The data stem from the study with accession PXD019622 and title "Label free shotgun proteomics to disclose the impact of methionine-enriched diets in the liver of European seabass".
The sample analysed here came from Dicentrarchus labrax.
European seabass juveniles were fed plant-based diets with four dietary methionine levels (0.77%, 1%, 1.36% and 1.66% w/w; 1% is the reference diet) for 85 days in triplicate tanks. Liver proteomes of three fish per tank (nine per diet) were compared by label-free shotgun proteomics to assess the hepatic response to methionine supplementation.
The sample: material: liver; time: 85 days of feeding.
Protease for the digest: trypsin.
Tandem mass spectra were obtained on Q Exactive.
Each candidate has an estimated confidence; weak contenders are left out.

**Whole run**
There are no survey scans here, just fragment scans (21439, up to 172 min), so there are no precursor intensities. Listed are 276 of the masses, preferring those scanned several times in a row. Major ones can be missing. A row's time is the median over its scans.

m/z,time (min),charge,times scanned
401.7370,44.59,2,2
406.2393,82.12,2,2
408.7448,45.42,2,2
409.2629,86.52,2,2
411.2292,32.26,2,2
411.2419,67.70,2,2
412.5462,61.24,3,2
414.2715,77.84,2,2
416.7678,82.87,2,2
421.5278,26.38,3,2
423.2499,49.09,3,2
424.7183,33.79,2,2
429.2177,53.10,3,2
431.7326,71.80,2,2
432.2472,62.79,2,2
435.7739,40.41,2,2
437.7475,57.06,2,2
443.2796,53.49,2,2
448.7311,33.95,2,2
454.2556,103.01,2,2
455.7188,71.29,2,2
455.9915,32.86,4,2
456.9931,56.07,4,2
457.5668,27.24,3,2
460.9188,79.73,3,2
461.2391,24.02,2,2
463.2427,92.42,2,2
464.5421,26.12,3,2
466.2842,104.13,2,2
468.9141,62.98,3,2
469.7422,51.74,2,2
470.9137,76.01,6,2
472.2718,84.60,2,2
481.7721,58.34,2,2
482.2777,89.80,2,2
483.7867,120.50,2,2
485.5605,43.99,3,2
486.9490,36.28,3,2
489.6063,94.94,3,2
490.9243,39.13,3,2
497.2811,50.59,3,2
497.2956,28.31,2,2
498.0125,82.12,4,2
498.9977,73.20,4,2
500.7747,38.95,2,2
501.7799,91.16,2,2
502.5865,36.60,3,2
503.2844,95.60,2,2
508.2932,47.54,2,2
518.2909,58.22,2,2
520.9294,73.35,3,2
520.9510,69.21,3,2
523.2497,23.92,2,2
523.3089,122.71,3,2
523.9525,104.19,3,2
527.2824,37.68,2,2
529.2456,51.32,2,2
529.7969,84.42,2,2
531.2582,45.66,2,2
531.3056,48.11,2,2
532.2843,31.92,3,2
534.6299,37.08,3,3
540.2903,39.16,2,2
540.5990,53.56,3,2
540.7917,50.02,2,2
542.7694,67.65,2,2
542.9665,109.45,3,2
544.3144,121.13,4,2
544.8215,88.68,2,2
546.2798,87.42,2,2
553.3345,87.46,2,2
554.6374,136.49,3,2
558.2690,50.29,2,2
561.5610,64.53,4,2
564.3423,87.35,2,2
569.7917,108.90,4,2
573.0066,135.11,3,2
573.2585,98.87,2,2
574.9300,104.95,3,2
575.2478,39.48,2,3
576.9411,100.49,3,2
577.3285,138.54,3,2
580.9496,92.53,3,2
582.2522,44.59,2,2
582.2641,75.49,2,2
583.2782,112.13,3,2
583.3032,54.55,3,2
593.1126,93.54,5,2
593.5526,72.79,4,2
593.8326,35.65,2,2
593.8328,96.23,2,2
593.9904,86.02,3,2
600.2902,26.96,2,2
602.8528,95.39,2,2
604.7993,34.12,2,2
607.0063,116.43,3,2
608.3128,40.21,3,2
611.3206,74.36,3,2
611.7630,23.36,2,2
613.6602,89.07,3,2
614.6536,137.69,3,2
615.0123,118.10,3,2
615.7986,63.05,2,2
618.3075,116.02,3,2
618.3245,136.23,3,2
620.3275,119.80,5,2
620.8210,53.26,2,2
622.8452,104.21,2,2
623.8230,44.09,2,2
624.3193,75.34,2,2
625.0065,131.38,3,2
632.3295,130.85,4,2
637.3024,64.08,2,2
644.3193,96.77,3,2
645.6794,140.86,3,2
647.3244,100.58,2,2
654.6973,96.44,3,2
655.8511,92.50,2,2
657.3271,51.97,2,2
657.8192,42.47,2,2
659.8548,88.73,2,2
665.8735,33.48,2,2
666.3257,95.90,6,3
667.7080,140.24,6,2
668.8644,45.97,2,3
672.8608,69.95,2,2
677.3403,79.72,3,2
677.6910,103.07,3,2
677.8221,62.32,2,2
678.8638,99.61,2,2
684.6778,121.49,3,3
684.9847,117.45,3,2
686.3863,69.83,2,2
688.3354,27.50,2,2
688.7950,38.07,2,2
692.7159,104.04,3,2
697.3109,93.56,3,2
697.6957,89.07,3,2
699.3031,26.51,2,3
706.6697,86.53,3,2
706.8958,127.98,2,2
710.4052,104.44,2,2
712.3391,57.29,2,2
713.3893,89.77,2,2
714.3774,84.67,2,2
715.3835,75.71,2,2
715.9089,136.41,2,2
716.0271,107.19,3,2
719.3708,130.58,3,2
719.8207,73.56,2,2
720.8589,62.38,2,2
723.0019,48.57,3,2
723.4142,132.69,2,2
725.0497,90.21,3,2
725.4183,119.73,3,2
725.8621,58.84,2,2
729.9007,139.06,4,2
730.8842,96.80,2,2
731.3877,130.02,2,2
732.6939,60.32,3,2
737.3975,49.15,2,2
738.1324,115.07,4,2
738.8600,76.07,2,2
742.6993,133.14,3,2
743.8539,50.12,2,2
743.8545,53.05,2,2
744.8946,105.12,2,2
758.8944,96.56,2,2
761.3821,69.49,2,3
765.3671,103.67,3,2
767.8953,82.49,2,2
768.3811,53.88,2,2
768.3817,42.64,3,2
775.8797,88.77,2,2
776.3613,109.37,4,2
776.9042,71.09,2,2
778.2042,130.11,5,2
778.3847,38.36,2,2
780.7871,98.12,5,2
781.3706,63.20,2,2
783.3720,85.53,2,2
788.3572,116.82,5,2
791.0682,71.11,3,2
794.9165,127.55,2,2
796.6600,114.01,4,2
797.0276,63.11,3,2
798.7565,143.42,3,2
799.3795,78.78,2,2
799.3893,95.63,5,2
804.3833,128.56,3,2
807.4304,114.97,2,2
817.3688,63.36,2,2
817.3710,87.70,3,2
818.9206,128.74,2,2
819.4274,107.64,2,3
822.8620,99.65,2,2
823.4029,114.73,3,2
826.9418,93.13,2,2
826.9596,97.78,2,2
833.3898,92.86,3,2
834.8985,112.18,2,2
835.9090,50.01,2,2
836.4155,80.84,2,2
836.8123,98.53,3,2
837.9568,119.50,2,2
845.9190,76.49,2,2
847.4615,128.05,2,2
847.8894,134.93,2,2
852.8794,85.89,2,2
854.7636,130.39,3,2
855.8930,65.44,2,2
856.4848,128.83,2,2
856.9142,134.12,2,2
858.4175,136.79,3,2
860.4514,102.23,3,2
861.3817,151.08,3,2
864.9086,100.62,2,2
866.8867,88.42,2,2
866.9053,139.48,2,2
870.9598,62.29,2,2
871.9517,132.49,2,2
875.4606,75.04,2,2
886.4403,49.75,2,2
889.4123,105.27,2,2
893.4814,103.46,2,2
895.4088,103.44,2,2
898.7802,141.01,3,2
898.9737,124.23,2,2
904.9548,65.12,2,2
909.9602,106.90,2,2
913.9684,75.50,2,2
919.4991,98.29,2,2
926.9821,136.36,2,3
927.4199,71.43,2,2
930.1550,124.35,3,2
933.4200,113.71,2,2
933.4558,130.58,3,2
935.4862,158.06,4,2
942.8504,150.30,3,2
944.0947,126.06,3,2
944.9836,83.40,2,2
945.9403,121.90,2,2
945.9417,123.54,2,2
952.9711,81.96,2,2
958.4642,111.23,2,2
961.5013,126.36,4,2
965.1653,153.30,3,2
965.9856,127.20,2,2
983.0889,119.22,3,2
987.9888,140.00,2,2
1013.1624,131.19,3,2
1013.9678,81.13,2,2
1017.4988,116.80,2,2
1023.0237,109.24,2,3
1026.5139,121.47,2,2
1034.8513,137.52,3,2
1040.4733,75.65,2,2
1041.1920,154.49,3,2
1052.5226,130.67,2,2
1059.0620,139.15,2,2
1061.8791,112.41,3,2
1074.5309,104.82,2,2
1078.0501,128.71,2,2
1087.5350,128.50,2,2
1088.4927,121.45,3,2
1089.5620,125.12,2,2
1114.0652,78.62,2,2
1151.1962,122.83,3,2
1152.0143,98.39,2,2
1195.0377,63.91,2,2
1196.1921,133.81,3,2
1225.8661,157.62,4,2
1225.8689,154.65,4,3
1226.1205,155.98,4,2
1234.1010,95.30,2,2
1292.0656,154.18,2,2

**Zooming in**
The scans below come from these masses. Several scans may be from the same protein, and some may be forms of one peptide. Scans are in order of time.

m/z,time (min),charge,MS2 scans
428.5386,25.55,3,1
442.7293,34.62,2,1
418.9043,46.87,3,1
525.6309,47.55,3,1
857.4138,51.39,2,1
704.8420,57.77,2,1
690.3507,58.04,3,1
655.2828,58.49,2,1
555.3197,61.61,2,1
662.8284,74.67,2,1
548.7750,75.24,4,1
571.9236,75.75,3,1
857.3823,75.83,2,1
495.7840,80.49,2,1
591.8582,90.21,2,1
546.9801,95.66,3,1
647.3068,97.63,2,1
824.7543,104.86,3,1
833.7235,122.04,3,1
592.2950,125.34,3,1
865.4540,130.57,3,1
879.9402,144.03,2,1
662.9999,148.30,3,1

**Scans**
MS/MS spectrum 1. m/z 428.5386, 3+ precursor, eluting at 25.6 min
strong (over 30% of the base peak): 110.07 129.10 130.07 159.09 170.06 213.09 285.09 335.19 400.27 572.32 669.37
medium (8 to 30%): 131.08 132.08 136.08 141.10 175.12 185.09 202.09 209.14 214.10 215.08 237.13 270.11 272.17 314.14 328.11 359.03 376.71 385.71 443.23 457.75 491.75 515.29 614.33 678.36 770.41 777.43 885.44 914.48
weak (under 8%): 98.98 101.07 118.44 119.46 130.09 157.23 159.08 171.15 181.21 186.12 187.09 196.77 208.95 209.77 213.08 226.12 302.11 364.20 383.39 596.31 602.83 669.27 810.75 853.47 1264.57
Hits: {"WDPDTPGDKPR": "confident, 99%"}
What each peak is:
immonium W 159.09
y1 175.12
int PGD 270.11
y2 272.17
b2 302.11
int PDT 314.14
int DPD 328.11
y6++ 335.19
y7-H2O++ 376.71
y7++ 385.71
y3 400.27
y8++ 443.23
y9++ 491.75
y4 515.29
y5 572.32
y6 669.37
y7 770.41
y8 885.44

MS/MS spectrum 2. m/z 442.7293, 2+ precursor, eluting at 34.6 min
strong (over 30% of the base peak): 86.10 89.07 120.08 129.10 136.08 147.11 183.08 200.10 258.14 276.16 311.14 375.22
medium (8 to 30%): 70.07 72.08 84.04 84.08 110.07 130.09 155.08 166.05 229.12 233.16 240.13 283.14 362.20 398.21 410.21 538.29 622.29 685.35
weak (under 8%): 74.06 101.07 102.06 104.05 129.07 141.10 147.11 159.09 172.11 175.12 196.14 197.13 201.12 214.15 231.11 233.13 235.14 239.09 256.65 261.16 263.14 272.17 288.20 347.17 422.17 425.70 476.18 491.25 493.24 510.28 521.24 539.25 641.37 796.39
Hits: {"AQFYVEK": "confident, 98%"}
What each peak is:
immonium V 72.08
immonium E-H2O 84.04
immonium K-NH3 84.08
immonium Q 101.07
immonium E 102.06
immonium F 120.08
y1-H2O 129.10
y1-NH3 130.09
immonium Y 136.08
y1 147.11
a2 172.11
b2-NH3 183.08
b2 200.10
int VE-CO 201.12
int VE 229.12
int YV-CO 235.14
y2-H2O 258.14
int YV 263.14
y2 276.16
int FY-CO 283.14
int FY 311.14
b3 347.17
y3 375.22
y6-H2O++ 398.21
int FYV 410.21
y4 538.29
int FYVE 539.25
y5 685.35
y6-NH3 796.39
Looks chimeric with: FIMESGAK, charge 2, m/z 441.72; its peaks: b2 261.16, y4 362.20, y5 491.25, b4 521.24, y6 622.29

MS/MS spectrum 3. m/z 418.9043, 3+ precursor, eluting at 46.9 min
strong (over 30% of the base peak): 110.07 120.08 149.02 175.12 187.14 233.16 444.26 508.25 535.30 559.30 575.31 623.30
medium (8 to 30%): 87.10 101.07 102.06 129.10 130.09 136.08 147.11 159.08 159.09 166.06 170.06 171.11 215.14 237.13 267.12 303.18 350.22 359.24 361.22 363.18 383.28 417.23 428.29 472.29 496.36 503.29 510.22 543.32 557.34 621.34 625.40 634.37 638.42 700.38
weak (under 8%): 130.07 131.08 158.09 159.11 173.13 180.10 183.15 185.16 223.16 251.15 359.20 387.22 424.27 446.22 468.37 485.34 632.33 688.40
Hits: {"VHIGQVIM(+15.99)SVR": "confident, 99%"}
What each peak is:
immonium Q 101.07
immonium H 110.07
y1-NH3 158.09
y1 175.12
b2 237.13
b3 350.22
y3 361.22
y4-CH4SO 444.26
y4 508.25
b5 535.30
y5-CH4SO 557.34
y5 621.34
b6 634.37

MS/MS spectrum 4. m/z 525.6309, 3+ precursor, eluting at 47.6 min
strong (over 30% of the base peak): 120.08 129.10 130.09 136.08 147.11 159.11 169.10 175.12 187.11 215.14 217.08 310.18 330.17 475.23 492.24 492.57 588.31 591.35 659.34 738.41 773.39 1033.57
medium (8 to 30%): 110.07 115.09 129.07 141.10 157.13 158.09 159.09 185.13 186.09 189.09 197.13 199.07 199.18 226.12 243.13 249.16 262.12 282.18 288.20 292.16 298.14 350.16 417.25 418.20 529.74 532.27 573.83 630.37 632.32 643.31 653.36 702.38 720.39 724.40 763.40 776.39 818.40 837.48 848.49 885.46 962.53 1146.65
Hits: {"VSEIIANKEPAIYK": "confident, 99%"}
What each peak is:
y1-H2O 129.10
y1-NH3 130.09
immonium Y 136.08
y1 147.11
a2 159.11
b2-H2O 169.10
b2 187.11
int PAI 282.18
y2-H2O 292.16
b3-H2O 298.14
y2 310.18
int SEI 330.17
y10++ 573.83
y5 591.35
y11++ 630.37
y6-H2O 702.38
y6 720.39
y13++ 738.41
b8-H2O 837.48
y7 848.49
y8 962.53
y9 1033.57
y10 1146.65

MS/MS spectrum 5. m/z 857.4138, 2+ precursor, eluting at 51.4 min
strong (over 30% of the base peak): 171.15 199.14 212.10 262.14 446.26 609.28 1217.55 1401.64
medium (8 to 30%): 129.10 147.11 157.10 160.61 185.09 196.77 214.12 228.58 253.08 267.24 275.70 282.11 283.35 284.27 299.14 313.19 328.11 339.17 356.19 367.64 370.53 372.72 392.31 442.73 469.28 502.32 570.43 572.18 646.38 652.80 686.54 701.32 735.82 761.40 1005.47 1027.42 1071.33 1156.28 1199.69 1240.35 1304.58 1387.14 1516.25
Hits: {"VVNPSPDDEDTVAIDK": "confident, 99%"}
What each peak is:
y1-H2O 129.10
y1 147.11
int PS-CO 157.10
a2 171.15
int PS 185.09
b2 199.14
int NP 212.10
int VN 214.12
y2 262.14
int NPS 299.14
b3 313.19
int PDD 328.11
y4 446.26
int PDDED 572.18
y11++ 609.28
y6 646.38
y12++ 652.80
y13++ 701.32
y7 761.40
y9 1005.47
y11 1217.55
y12 1304.58
y13 1401.64

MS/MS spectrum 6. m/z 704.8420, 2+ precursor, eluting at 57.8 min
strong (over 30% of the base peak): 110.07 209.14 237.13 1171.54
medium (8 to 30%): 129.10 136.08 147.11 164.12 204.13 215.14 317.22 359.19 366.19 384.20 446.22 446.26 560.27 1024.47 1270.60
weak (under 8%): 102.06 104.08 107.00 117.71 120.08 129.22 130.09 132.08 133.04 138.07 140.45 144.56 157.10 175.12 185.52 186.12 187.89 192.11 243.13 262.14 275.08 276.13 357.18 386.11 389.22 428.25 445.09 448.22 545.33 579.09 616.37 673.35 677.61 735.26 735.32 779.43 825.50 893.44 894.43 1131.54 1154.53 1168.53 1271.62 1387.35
Hits: {"HVFMGYLNSPDK as its M+1 isotope": "confident, 99%"}
What each peak is:
immonium H 110.07
immonium F 120.08
y1-H2O 129.10
y1-NH3 130.09
immonium Y 136.08
y1 147.11
a2 209.14
b2 237.13
y2 262.14
y3 359.19
b3-H2O 366.19
b3 384.20
y4 446.22
int GYLN 448.22
y5 560.27
y6 673.35
b6 735.32
y8 893.44
y9 1024.47
y10 1171.54
y11 1270.60

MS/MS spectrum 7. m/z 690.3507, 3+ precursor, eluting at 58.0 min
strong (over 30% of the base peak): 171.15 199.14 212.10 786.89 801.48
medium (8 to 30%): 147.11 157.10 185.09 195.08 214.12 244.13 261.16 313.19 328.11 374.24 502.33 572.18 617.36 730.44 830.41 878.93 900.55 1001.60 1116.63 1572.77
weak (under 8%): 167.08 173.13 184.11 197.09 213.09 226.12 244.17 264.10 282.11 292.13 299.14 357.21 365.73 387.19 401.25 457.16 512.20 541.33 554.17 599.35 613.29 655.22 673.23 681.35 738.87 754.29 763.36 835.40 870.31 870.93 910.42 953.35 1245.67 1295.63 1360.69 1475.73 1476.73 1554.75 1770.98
Against scan 5, this peptide measures about 355.22 Da heavier. Recurring here: scan 5's b2, b3 and y1. Moved by the same mass: scan 5's y2 to 617.36 (y5 here), y4 to 801.48 (y7 here), y6 to 1001.60 (y9 here), y7 to 1116.63 (y10 here), y9 to 1360.69 (y12 here).
Hits: {"VVNPSPDDEDTVAIDKLNK": "confident, 99%"}
What each peak is:
y1 147.11
int PS-CO 157.10
int PS-H2O 167.08
a2 171.15
int NP-CO 184.11
int PS 185.09
b2 199.14
int NP 212.10
int PD 213.09
int VN 214.12
y2-NH3 244.13
y2 261.16
int NPS 299.14
b3 313.19
int PDD 328.11
y3-NH3 357.21
y6++ 365.73
y3 374.24
int DTVA 387.19
y7++ 401.25
int PDDE 457.16
y4 502.33
int PSPDD 512.20
int PDDED 572.18
y5-H2O 599.35
y5 617.36
int PDDEDT 673.23
y6 730.44
y14++ 786.89
y7 801.48
y15++ 830.41
y16++ 878.93
y8 900.55
y9 1001.60
y10 1116.63
y11 1245.67
y12 1360.69
y13 1475.73
y13 iso1 1476.73
y14-H2O 1554.75
y14 1572.77

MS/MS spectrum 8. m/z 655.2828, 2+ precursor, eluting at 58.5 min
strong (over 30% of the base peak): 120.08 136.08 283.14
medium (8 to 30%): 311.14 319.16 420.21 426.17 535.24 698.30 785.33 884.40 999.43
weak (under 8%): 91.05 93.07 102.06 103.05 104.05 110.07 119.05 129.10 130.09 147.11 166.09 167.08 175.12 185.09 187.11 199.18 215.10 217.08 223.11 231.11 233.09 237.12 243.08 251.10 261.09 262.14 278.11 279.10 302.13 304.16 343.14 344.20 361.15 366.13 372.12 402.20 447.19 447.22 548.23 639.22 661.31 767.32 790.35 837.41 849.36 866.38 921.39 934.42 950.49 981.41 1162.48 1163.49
Hits: {"FYDVSYDTGDK": "confident, 99%"}
What each peak is:
immonium F 120.08
y1-H2O 129.10
y1-NH3 130.09
immonium Y 136.08
y1 147.11
int VS 187.11
int DV 215.10
int DT 217.08
int SY-CO 223.11
int SY 251.10
y2 262.14
int YD 279.10
a2 283.14
y3-NH3 302.13
b2 311.14
y3 319.16
int SYD 366.13
y4-H2O 402.20
y4 420.21
b3 426.17
y5 535.24
y6 698.30
y7-H2O 767.32
y7 785.33
y8-H2O 866.38
y8 884.40
y9-H2O 981.41
y9 999.43
y10 1162.48
y10 iso1 1163.49
Looks chimeric with: EMEMELEDER, charge 2, m/z 655.77; its peaks: y1 175.12, b2 261.09, y2 304.16, y4 548.23, y5 661.31, y6 790.35, y7 921.39

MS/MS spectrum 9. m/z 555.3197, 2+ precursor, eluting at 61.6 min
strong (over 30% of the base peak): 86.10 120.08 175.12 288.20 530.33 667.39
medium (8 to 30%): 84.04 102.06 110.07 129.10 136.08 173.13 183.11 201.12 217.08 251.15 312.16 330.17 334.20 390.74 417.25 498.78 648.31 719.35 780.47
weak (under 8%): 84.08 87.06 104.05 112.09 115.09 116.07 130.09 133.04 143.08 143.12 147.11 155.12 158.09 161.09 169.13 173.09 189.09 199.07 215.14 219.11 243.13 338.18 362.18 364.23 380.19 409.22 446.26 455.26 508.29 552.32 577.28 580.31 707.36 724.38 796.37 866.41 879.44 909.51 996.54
Hits: {"LSELHLELR": "confident, 99%"}
What each peak is:
immonium E-H2O 84.04
immonium L/I 86.10
immonium E 102.06
immonium H 110.07
immonium R-NH3 112.09
y1-NH3 158.09
a2 173.13
y1 175.12
b2-H2O 183.11
int SE-CO 189.09
int SE-H2O 199.07
b2 201.12
int EL-CO 215.14
int SE 217.08
int EL 243.13
int LH 251.15
y2 288.20
b3-H2O 312.16
b3 330.17
y5++ 334.20
int ELH-H2O 362.18
int LHL 364.23
int ELH 380.19
y6++ 390.74
y3 417.25
y7-H2O++ 446.26
y7++ 455.26
y8++ 498.78
y4 530.33
a5 552.32
b5 580.31
y5 667.39
y6 780.47
y7 909.51
y8 996.54

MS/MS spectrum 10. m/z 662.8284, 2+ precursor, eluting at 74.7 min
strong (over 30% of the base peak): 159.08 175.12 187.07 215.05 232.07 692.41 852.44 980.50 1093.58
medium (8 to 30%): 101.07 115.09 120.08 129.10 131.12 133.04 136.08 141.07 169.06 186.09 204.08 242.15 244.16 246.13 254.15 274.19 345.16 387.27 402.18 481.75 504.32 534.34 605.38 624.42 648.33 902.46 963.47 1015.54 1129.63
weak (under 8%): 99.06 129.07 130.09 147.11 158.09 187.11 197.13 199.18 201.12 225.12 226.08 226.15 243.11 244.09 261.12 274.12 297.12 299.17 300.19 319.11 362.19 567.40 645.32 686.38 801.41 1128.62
Hits: {"AC(+57.02)LQC(+57.02)SAFLVR": "confident, 99%"}
What each peak is:
immonium Q 101.07
immonium F 120.08
immonium C(cam) 133.04
int SA-H2O 141.07
y1-NH3 158.09
int SA 159.08
y1 175.12
a2 204.08
b2 232.07
int LQ 242.15
int C(+57.02)L-CO 246.13
int C(+57.02)L 274.12
y2 274.19
int C(+57.02)SA 319.11
b3 345.16
y3 387.27
int C(+57.02)LQ 402.18
y8-H2O++ 481.75
y4 534.34
y5 605.38
y6 692.41
y7 852.44
y8-NH3 963.47
y8 980.50
y9 1093.58

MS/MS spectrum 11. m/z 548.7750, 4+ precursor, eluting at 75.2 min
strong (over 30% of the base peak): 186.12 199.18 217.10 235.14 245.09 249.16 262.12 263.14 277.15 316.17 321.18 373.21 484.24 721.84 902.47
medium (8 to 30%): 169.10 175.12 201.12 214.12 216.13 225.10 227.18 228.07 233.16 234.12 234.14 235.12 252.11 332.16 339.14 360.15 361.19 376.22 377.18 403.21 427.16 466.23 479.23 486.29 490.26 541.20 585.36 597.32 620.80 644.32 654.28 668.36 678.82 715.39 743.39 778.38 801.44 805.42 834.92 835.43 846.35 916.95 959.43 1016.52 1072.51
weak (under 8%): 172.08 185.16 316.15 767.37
Hits: {"FNVYLLSDSHNPHAIYSSK": "confident, 99%"}
What each peak is:
int NV-CO 186.12
int LL-CO 199.18
int LS 201.12
int NV 214.12
y2-H2O 216.13
int SH 225.10
int LL 227.18
a2 234.12
y2 234.14
int PH 235.12
int VY-CO 235.14
b2-NH3 245.09
int YL-CO 249.16
int HN 252.11
b2 262.12
int VY 263.14
int YL 277.15
int LSD 316.15
y3 321.18
int SHN 339.14
b3 361.19
int VYL 376.22
int NVY 377.18
y7++ 403.21
int SDSH 427.16
y4-H2O 466.23
y4 484.24
int NVYL 490.26
y5 597.32
y11++ 620.80
y6 668.36
y13++ 721.84
y14++ 778.38
y7 805.42
y15++ 834.92
y8 902.47
y9 1016.52

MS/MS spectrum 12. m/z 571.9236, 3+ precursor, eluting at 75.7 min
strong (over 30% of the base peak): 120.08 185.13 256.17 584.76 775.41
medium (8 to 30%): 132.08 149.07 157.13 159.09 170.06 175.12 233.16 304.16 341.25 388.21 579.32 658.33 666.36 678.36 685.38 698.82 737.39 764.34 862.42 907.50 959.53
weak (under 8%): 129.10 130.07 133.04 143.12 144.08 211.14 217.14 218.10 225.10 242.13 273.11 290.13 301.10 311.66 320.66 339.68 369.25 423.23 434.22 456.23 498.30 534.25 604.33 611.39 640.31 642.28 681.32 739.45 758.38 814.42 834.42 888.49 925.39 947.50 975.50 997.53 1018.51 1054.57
Hits: {"WMIDSRDEFTEER": "confident, 99%"}
What each peak is:
immonium F 120.08
immonium W 159.09
y1 175.12
a2 290.13
y2 304.16
y4 534.25
y9++ 584.76
y10++ 642.28
y5 681.32
y11++ 698.82
y12++ 764.34
y7 925.39

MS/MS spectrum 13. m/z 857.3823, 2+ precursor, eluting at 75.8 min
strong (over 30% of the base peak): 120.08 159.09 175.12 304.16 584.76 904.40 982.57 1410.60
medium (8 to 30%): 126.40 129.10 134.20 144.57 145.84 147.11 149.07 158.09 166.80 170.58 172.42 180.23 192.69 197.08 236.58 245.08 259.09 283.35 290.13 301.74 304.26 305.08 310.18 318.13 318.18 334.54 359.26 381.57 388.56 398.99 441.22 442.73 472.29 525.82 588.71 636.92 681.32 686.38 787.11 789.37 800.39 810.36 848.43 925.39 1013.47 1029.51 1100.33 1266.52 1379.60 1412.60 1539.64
The same neutral mass as scan 12, in a different charge state and at about the same time. Shared peaks include scan 12's y1, y2, y5, y7 and y9++.
Hits: {"WMIDSRDEFTEER": "confident, 99%"}
What each peak is:
immonium F 120.08
y1-NH3 158.09
immonium W 159.09
y1 175.12
int DE 245.08
int EE 259.09
a2 290.13
y2 304.16
b2 318.13
y9++ 584.76
y5 681.32
b6 789.37
y6 810.36
b7 904.40
y7 925.39
y10-NH3 1266.52
y11-NH3 1379.60
b11 1410.60
b12 1539.64

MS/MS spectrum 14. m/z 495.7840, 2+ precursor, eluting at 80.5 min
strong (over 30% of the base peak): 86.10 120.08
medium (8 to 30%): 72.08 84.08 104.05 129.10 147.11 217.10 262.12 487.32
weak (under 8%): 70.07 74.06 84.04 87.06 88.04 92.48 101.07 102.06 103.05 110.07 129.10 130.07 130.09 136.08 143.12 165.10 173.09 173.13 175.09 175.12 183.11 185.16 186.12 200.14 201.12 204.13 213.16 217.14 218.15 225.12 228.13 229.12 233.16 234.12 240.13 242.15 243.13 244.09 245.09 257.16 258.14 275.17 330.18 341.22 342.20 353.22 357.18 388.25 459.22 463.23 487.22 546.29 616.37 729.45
Hits: {"FNLEVLQK": "confident, 99%"}
What each peak is:
immonium V 72.08
immonium E-H2O 84.04
immonium K-NH3 84.08
immonium L/I 86.10
immonium N 87.06
immonium Q 101.07
immonium E 102.06
immonium F 120.08
y1-H2O 129.10
y1-NH3 130.09
y1 147.11
int VL-CO 185.16
int NL-CO 200.14
int EV-CO 201.12
int VL 213.16
int LE-H2O 225.12
int NL 228.13
int EV 229.12
a2 234.12
int LQ 242.15
int LE 243.13
b2-NH3 245.09
y2-H2O 257.16
y2-NH3 258.14
b2 262.12
y2 275.17
int VLQ 341.22
int LEV 342.20
int NLE 357.18
y3 388.25
b4-NH3 487.22
y4 487.32
y5 616.37
y6 729.45

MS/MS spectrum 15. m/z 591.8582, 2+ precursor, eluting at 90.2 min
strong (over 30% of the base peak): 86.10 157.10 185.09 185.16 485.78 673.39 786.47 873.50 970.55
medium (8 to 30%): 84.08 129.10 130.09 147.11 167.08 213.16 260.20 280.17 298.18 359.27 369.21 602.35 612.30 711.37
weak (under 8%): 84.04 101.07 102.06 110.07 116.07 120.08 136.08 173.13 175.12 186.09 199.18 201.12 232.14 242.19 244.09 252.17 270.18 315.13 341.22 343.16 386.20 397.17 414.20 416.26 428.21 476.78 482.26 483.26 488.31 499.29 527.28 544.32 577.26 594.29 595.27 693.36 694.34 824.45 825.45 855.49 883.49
Hits: {"VLPSIANEVLK": "confident, 99%"}
What each peak is:
immonium E-H2O 84.04
immonium K-NH3 84.08
immonium L/I 86.10
immonium E 102.06
y1-H2O 129.10
y1-NH3 130.09
y1 147.11
int PS-CO 157.10
int PS-H2O 167.08
int SI-CO 173.13
int PS 185.09
a2 185.16
int AN 186.09
int SI 201.12
b2 213.16
y2-H2O 242.19
int NE 244.09
y2 260.20
int LPS-H2O 280.17
int LPS 298.18
int ANE 315.13
int NEV 343.16
y3 359.27
int PSIA 369.21
int SIAN 386.20
int ANEV 414.20
int IANE 428.21
y9-H2O++ 476.78
int PSIAN 483.26
y9++ 485.78
y4 488.31
y5 602.35
int PSIANE 612.30
y6 673.39
y7 786.47
b8 824.45
y8-H2O 855.49
y8 873.50
y9 970.55

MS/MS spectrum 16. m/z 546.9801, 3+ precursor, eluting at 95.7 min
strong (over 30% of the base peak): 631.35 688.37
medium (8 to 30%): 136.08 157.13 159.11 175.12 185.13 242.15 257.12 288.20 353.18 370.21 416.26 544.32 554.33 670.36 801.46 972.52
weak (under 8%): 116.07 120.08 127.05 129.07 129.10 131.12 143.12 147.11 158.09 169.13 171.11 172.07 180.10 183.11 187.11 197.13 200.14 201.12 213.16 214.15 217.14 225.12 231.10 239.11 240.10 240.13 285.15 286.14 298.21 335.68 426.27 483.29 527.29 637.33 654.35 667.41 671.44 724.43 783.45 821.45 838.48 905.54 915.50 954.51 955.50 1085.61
Hits: {"ALIQQLGNLGSQQIR": "confident, 99%"}
What each peak is:
int LG-CO 143.12
a2 157.13
y1-NH3 158.09
int LG 171.11
int GN 172.07
y1 175.12
b2 185.13
int IQ-CO 214.15
int IQ 242.15
int QQ 257.12
int LGN 285.15
y2 288.20
b3 298.21
y6-H2O++ 335.68
int IQQ 370.21
y3 416.26
b4 426.27
int LIQQ 483.29
y4-NH3 527.29
y4 544.32
b5 554.33
y5 631.35
b6 667.41
y6-H2O 670.36
y6 688.37
b7 724.43
y7-H2O 783.45
y7 801.46
b8-NH3 821.45
b8 838.48
y8 915.50
y9-H2O 954.51
y9-NH3 955.50
y9 972.52
y10 1085.61

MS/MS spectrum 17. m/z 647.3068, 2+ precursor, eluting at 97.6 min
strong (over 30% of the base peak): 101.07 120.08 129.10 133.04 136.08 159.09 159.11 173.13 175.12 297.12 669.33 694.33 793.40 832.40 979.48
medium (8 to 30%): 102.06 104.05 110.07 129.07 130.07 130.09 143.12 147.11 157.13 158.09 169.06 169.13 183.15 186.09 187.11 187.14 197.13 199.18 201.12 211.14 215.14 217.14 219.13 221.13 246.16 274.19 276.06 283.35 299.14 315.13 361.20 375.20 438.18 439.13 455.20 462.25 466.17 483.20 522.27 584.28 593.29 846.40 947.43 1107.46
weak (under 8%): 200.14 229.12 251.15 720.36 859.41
Hits: {"EGQWVTMTWR": "confident, 99%"}
What each peak is:
immonium Q 101.07
a1 102.06
immonium M 104.05
y1-NH3 158.09
immonium W 159.09
b2-H2O 169.06
y1 175.12
b3-H2O 297.12
b3 315.13
y2 361.20
y3 462.25
b4-H2O 483.20
y4 593.29
y5 694.33
y6 793.40
y7 979.48

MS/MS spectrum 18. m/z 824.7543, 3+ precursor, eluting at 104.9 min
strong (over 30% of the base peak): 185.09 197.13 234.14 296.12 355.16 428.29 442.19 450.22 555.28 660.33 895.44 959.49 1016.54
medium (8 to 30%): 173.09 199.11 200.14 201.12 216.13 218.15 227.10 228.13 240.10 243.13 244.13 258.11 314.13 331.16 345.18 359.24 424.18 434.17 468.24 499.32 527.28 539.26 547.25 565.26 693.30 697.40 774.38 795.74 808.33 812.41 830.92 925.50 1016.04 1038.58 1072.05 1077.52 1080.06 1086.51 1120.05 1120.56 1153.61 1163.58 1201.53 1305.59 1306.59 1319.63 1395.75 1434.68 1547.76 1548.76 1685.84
Hits: {"SPEQLKELLDLELRDGGESESK": "confident, 99%"}
What each peak is:
y3-H2O++ 173.09
b2 185.09
int PE-CO 199.11
y2-H2O 216.13
int PE 227.10
y2 234.14
int EQ-H2O 240.10
int EL 243.13
int EQ 258.11
b3-H2O 296.12
b3 314.13
y3-H2O 345.18
int PEQ 355.16
b4-H2O 424.18
b4 442.19
y4 450.22
int PEQL 468.24
a5 527.28
y10++ 539.26
b5 555.28
y12++ 660.33
y7 693.30
y14++ 774.38
y21+++ 795.74
y8 808.33
b7 812.41
y15++ 830.92
y16++ 895.44
b8 925.50
y17++ 959.49
y18++ 1016.04
y18++ iso1 1016.54
b9 1038.58
y10 1077.52
y19++ 1080.06
b20++ 1120.05
b20++ iso1 1120.56
b10 1153.61
b21++ 1163.58
y12 1319.63
b12 1395.75
y13 1434.68
y14 1547.76
y14 iso1 1548.76

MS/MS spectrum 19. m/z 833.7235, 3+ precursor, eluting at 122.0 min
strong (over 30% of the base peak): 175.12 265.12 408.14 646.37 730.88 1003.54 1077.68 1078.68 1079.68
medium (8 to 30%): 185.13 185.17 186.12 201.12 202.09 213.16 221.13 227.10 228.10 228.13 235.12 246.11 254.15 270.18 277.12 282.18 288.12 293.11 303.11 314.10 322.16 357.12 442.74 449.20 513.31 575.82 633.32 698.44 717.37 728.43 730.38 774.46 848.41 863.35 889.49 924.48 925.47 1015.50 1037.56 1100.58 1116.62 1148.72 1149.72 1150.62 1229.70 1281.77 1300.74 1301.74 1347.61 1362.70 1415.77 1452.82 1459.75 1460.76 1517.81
Hits: {"YEDLEDSMTDALINDKPQFVR": "fairly confident, 90%"}
What each peak is:
y1 175.12
a2 265.12
int TDA 288.12
b2 293.11
b3 408.14
y5 646.37
y6 774.46
y7 889.49
y8 1003.54
y9 1116.62
y10 1229.70
y11 1300.74
y11 iso1 1301.74
y12 1415.77

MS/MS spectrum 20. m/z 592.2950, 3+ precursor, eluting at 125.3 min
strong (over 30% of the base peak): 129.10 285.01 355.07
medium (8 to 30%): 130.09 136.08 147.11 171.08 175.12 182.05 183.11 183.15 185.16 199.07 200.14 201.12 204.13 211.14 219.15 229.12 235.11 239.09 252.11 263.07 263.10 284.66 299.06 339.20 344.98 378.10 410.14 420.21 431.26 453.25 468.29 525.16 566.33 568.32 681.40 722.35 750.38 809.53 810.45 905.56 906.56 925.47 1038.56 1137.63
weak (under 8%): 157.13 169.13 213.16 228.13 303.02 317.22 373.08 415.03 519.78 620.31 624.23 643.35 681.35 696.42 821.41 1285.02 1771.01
Hits: {"LDM(+15.99)DFVLDEIHNLGK": "confident, 99%"}
What each peak is:
y1-H2O 129.10
y1-NH3 130.09
y1 147.11
a2 201.12
y2 204.13
b2 229.12
y5++ 284.66
y3 317.22
int DM(+15.99)D 378.10
int M(+15.99)DF 410.14
y4 431.26
y9++ 519.78
int DM(+15.99)DF 525.16
y5 568.32
y6 681.40
y7 810.45
y8 925.47
y9 1038.56
y10 1137.63

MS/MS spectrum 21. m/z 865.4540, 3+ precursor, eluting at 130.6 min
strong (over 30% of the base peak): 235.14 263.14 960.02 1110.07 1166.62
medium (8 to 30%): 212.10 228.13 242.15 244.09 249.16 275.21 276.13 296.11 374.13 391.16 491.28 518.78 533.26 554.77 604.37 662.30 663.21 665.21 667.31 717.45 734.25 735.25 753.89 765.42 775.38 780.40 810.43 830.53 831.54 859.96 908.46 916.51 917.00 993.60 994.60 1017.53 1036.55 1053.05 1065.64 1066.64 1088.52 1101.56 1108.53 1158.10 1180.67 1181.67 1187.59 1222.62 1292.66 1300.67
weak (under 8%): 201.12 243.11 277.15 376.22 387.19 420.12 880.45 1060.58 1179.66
Hits: {"VYLNADSLVLNLQDRDSYNLLR": "confident, 99%"}
What each peak is:
int SL 201.12
int LN 228.13
a2 235.14
int LQ 242.15
int QD 244.09
int YL-CO 249.16
b2 263.14
int YL 277.15
b3 376.22
int ADSL 387.19
y8++ 518.78
y12++ 753.89
y6 765.42
y13++ 810.43
y14++ 859.96
y7 880.45
y15++ 916.51
y15++ iso1 917.00
y16++ 960.02
y17++ 1017.53
y8 1036.55
y18++ 1053.05
y19-NH3++ 1101.56
y19++ 1110.07
y20-NH3++ 1158.10
y20++ 1166.62

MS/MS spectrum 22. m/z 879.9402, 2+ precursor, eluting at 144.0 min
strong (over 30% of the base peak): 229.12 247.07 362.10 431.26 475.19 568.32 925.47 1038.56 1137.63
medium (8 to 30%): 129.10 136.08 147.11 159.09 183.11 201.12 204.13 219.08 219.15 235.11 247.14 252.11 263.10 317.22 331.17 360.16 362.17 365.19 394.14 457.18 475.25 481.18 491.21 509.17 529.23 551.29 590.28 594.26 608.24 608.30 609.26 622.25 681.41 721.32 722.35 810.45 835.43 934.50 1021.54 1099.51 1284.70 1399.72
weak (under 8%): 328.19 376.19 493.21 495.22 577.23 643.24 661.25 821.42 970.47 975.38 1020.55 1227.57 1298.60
Compared with scan 20, this peptide measures about 16.00 Da lighter. Recurring here: scan 20's y3, y4, y5, y6, y7, y8, y9 and y10.
Hits: {"LDMDFVLDEIHNLGK": "confident, 99%"}
What each peak is:
y1-H2O 129.10
y1 147.11
a2 201.12
y2 204.13
int DM-CO 219.08
int FV-CO 219.15
b2 229.12
int DF-CO 235.11
int DM 247.07
int FV 247.14
int HN 252.11
int DF 263.10
y3 317.22
int VLD 328.19
b3 360.16
int DMD 362.10
int DFV 362.17
int IHN 365.19
int MDF 394.14
y4 431.26
b4-H2O 457.18
b4 475.19
int DFVL 475.25
int MDFV 493.21
int DEIH 495.22
int DMDF 509.17
y5-NH3 551.29
y5 568.32
a5 594.26
b5 622.25
y6 681.41
b6 721.32
y7 810.45
y8 925.47
y9-H2O 1020.55
y9-NH3 1021.54
y9 1038.56
y10 1137.63
y11 1284.70
y12 1399.72

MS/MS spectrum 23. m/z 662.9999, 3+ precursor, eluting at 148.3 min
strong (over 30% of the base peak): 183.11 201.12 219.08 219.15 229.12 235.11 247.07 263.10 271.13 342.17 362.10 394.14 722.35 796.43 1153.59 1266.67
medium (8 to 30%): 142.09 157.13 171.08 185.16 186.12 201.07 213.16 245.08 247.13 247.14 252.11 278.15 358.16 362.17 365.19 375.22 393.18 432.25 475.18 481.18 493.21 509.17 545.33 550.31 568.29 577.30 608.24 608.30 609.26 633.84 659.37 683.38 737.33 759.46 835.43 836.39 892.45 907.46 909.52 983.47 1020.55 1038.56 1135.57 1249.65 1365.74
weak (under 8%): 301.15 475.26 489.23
Relative to scan 22, the neutral mass is about 228.11 Da heavier. Recurring here: scan 22's b2 and b4. Moved by the same mass: scan 22's y1 to 375.22 (y3 here), y2 to 432.25 (y4 here), y3 to 545.33 (y5 here), y4 to 659.37 (y6 here), y5 to 796.43 (y7 here).
Hits: {"LDMDFVLDEIHNLGKDL": "confident, 99%"}
What each peak is:
a2 201.12
b2 229.12
y2 247.13
int GKD 301.15
int LDE 358.16
int DMD 362.10
int DFV 362.17
int IHN 365.19
y3 375.22
int MDF 394.14
y4 432.25
b4 475.18
int DFVL 475.26
int MDFV 493.21
int DMDF 509.17
y5 545.33
y10-H2O++ 568.29
y10++ 577.30
y11++ 633.84
y6 659.37
y12++ 683.38
y7 796.43
y8 909.52
y9-H2O 1020.55
y9 1038.56
y10-H2O 1135.57
y10 1153.59
y11-NH3 1249.65
y11 1266.67
y12 1365.74

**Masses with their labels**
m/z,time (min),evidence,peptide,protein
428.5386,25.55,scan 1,WDPDTPGDKPR,sdhb
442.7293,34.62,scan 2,AQFYVEK,Prohibitin (A0A8C4DYI6)
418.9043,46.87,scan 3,VHIGQVIM(+15.99)SVR,rpl10
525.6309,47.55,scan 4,VSEIIANKEPAIYK,long-chain-fatty-acid--CoA ligase (A0A8C4IAZ8)
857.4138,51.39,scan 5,VVNPSPDDEDTVAIDK,COMTD1
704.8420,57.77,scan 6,HVFMGYLNSPDK as its M+1 isotope,long-chain-fatty-acid--CoA ligase (A0A8C4IAZ8)
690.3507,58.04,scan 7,VVNPSPDDEDTVAIDKLNK,COMTD1
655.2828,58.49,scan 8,FYDVSYDTGDK,Glutamate decarboxylase-like protein 1 (A0A8C4ERH6)
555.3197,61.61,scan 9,LSELHLELR,pacsin3
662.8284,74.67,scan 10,AC(+57.02)LQC(+57.02)SAFLVR,Glutamate decarboxylase-like protein 1 (A0A8C4ERH6)
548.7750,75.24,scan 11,FNVYLLSDSHNPHAIYSSK,Xanthine dehydrogenase/oxidase (A0A8C4IQP1)
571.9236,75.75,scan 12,WMIDSRDEFTEER,sdhb
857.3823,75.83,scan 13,WMIDSRDEFTEER,sdhb
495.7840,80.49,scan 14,FNLEVLQK,Xanthine dehydrogenase/oxidase (A0A8C4IQP1)
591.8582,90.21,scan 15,VLPSIANEVLK,Prohibitin (A0A8C4DYI6)
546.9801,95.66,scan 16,ALIQQLGNLGSQQIR,Xanthine dehydrogenase/oxidase (A0A8C4IQP1)
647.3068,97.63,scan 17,EGQWVTMTWR,long-chain-fatty-acid--CoA ligase (A0A8C4IAZ8)
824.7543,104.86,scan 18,SPEQLKELLDLELRDGGESESK,Glutamate decarboxylase-like protein 1 (A0A8C4ERH6)
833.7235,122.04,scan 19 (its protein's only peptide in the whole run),YEDLEDSMTDALINDKPQFVR,trpm4a (rests on one peptide)
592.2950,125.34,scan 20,LDM(+15.99)DFVLDEIHNLGK,Glutamate decarboxylase-like protein 1 (A0A8C4ERH6)
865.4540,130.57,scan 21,VYLNADSLVLNLQDRDSYNLLR,Prohibitin (A0A8C4DYI6)
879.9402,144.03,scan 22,LDMDFVLDEIHNLGK,Glutamate decarboxylase-like protein 1 (A0A8C4ERH6)
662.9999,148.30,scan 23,LDMDFVLDEIHNLGKDL,Glutamate decarboxylase-like protein 1 (A0A8C4ERH6)

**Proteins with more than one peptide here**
- Scans 1, 12 and 13: 2 peptides of Succinate dehydrogenase [ubiquinone] iron-sulfur subunit, mitochondrial (sdhb, A0A8C4EEV7). These scans cover residues 53-63 and 224-236 of its 287 residues.
- Scans 2, 15 and 21: 3 peptides of Prohibitin (A0A8C4DYI6). These scans cover residues 152-162, 230-236 and 291-312 of its 313 residues.
- Scans 4, 6 and 17: 3 peptides of long-chain-fatty-acid--CoA ligase (A0A8C4IAZ8). These scans cover residues 113-122, 508-519 and 629-642 of its 707 residues.
- Scans 5 and 7: 2 peptides of Catechol-O-methyltransferase domain-containing protein 1 (COMTD1, E6ZHH2). These scans cover residues 213-231 of its 256 residues.
- Scans 8, 10, 18, 20, 22 and 23: 5 peptides of Glutamate decarboxylase-like protein 1 (LOC127367357, A0A8C4ERH6). These scans cover residues 51-72, 313-323, 346-356 and 481-497 of its 497 residues.
- Scans 11, 14 and 16: 3 peptides of Xanthine dehydrogenase/oxidase (A0A8C4IQP1). These scans cover residues 335-349, 525-532 and 1249-1267 of its 1339 residues.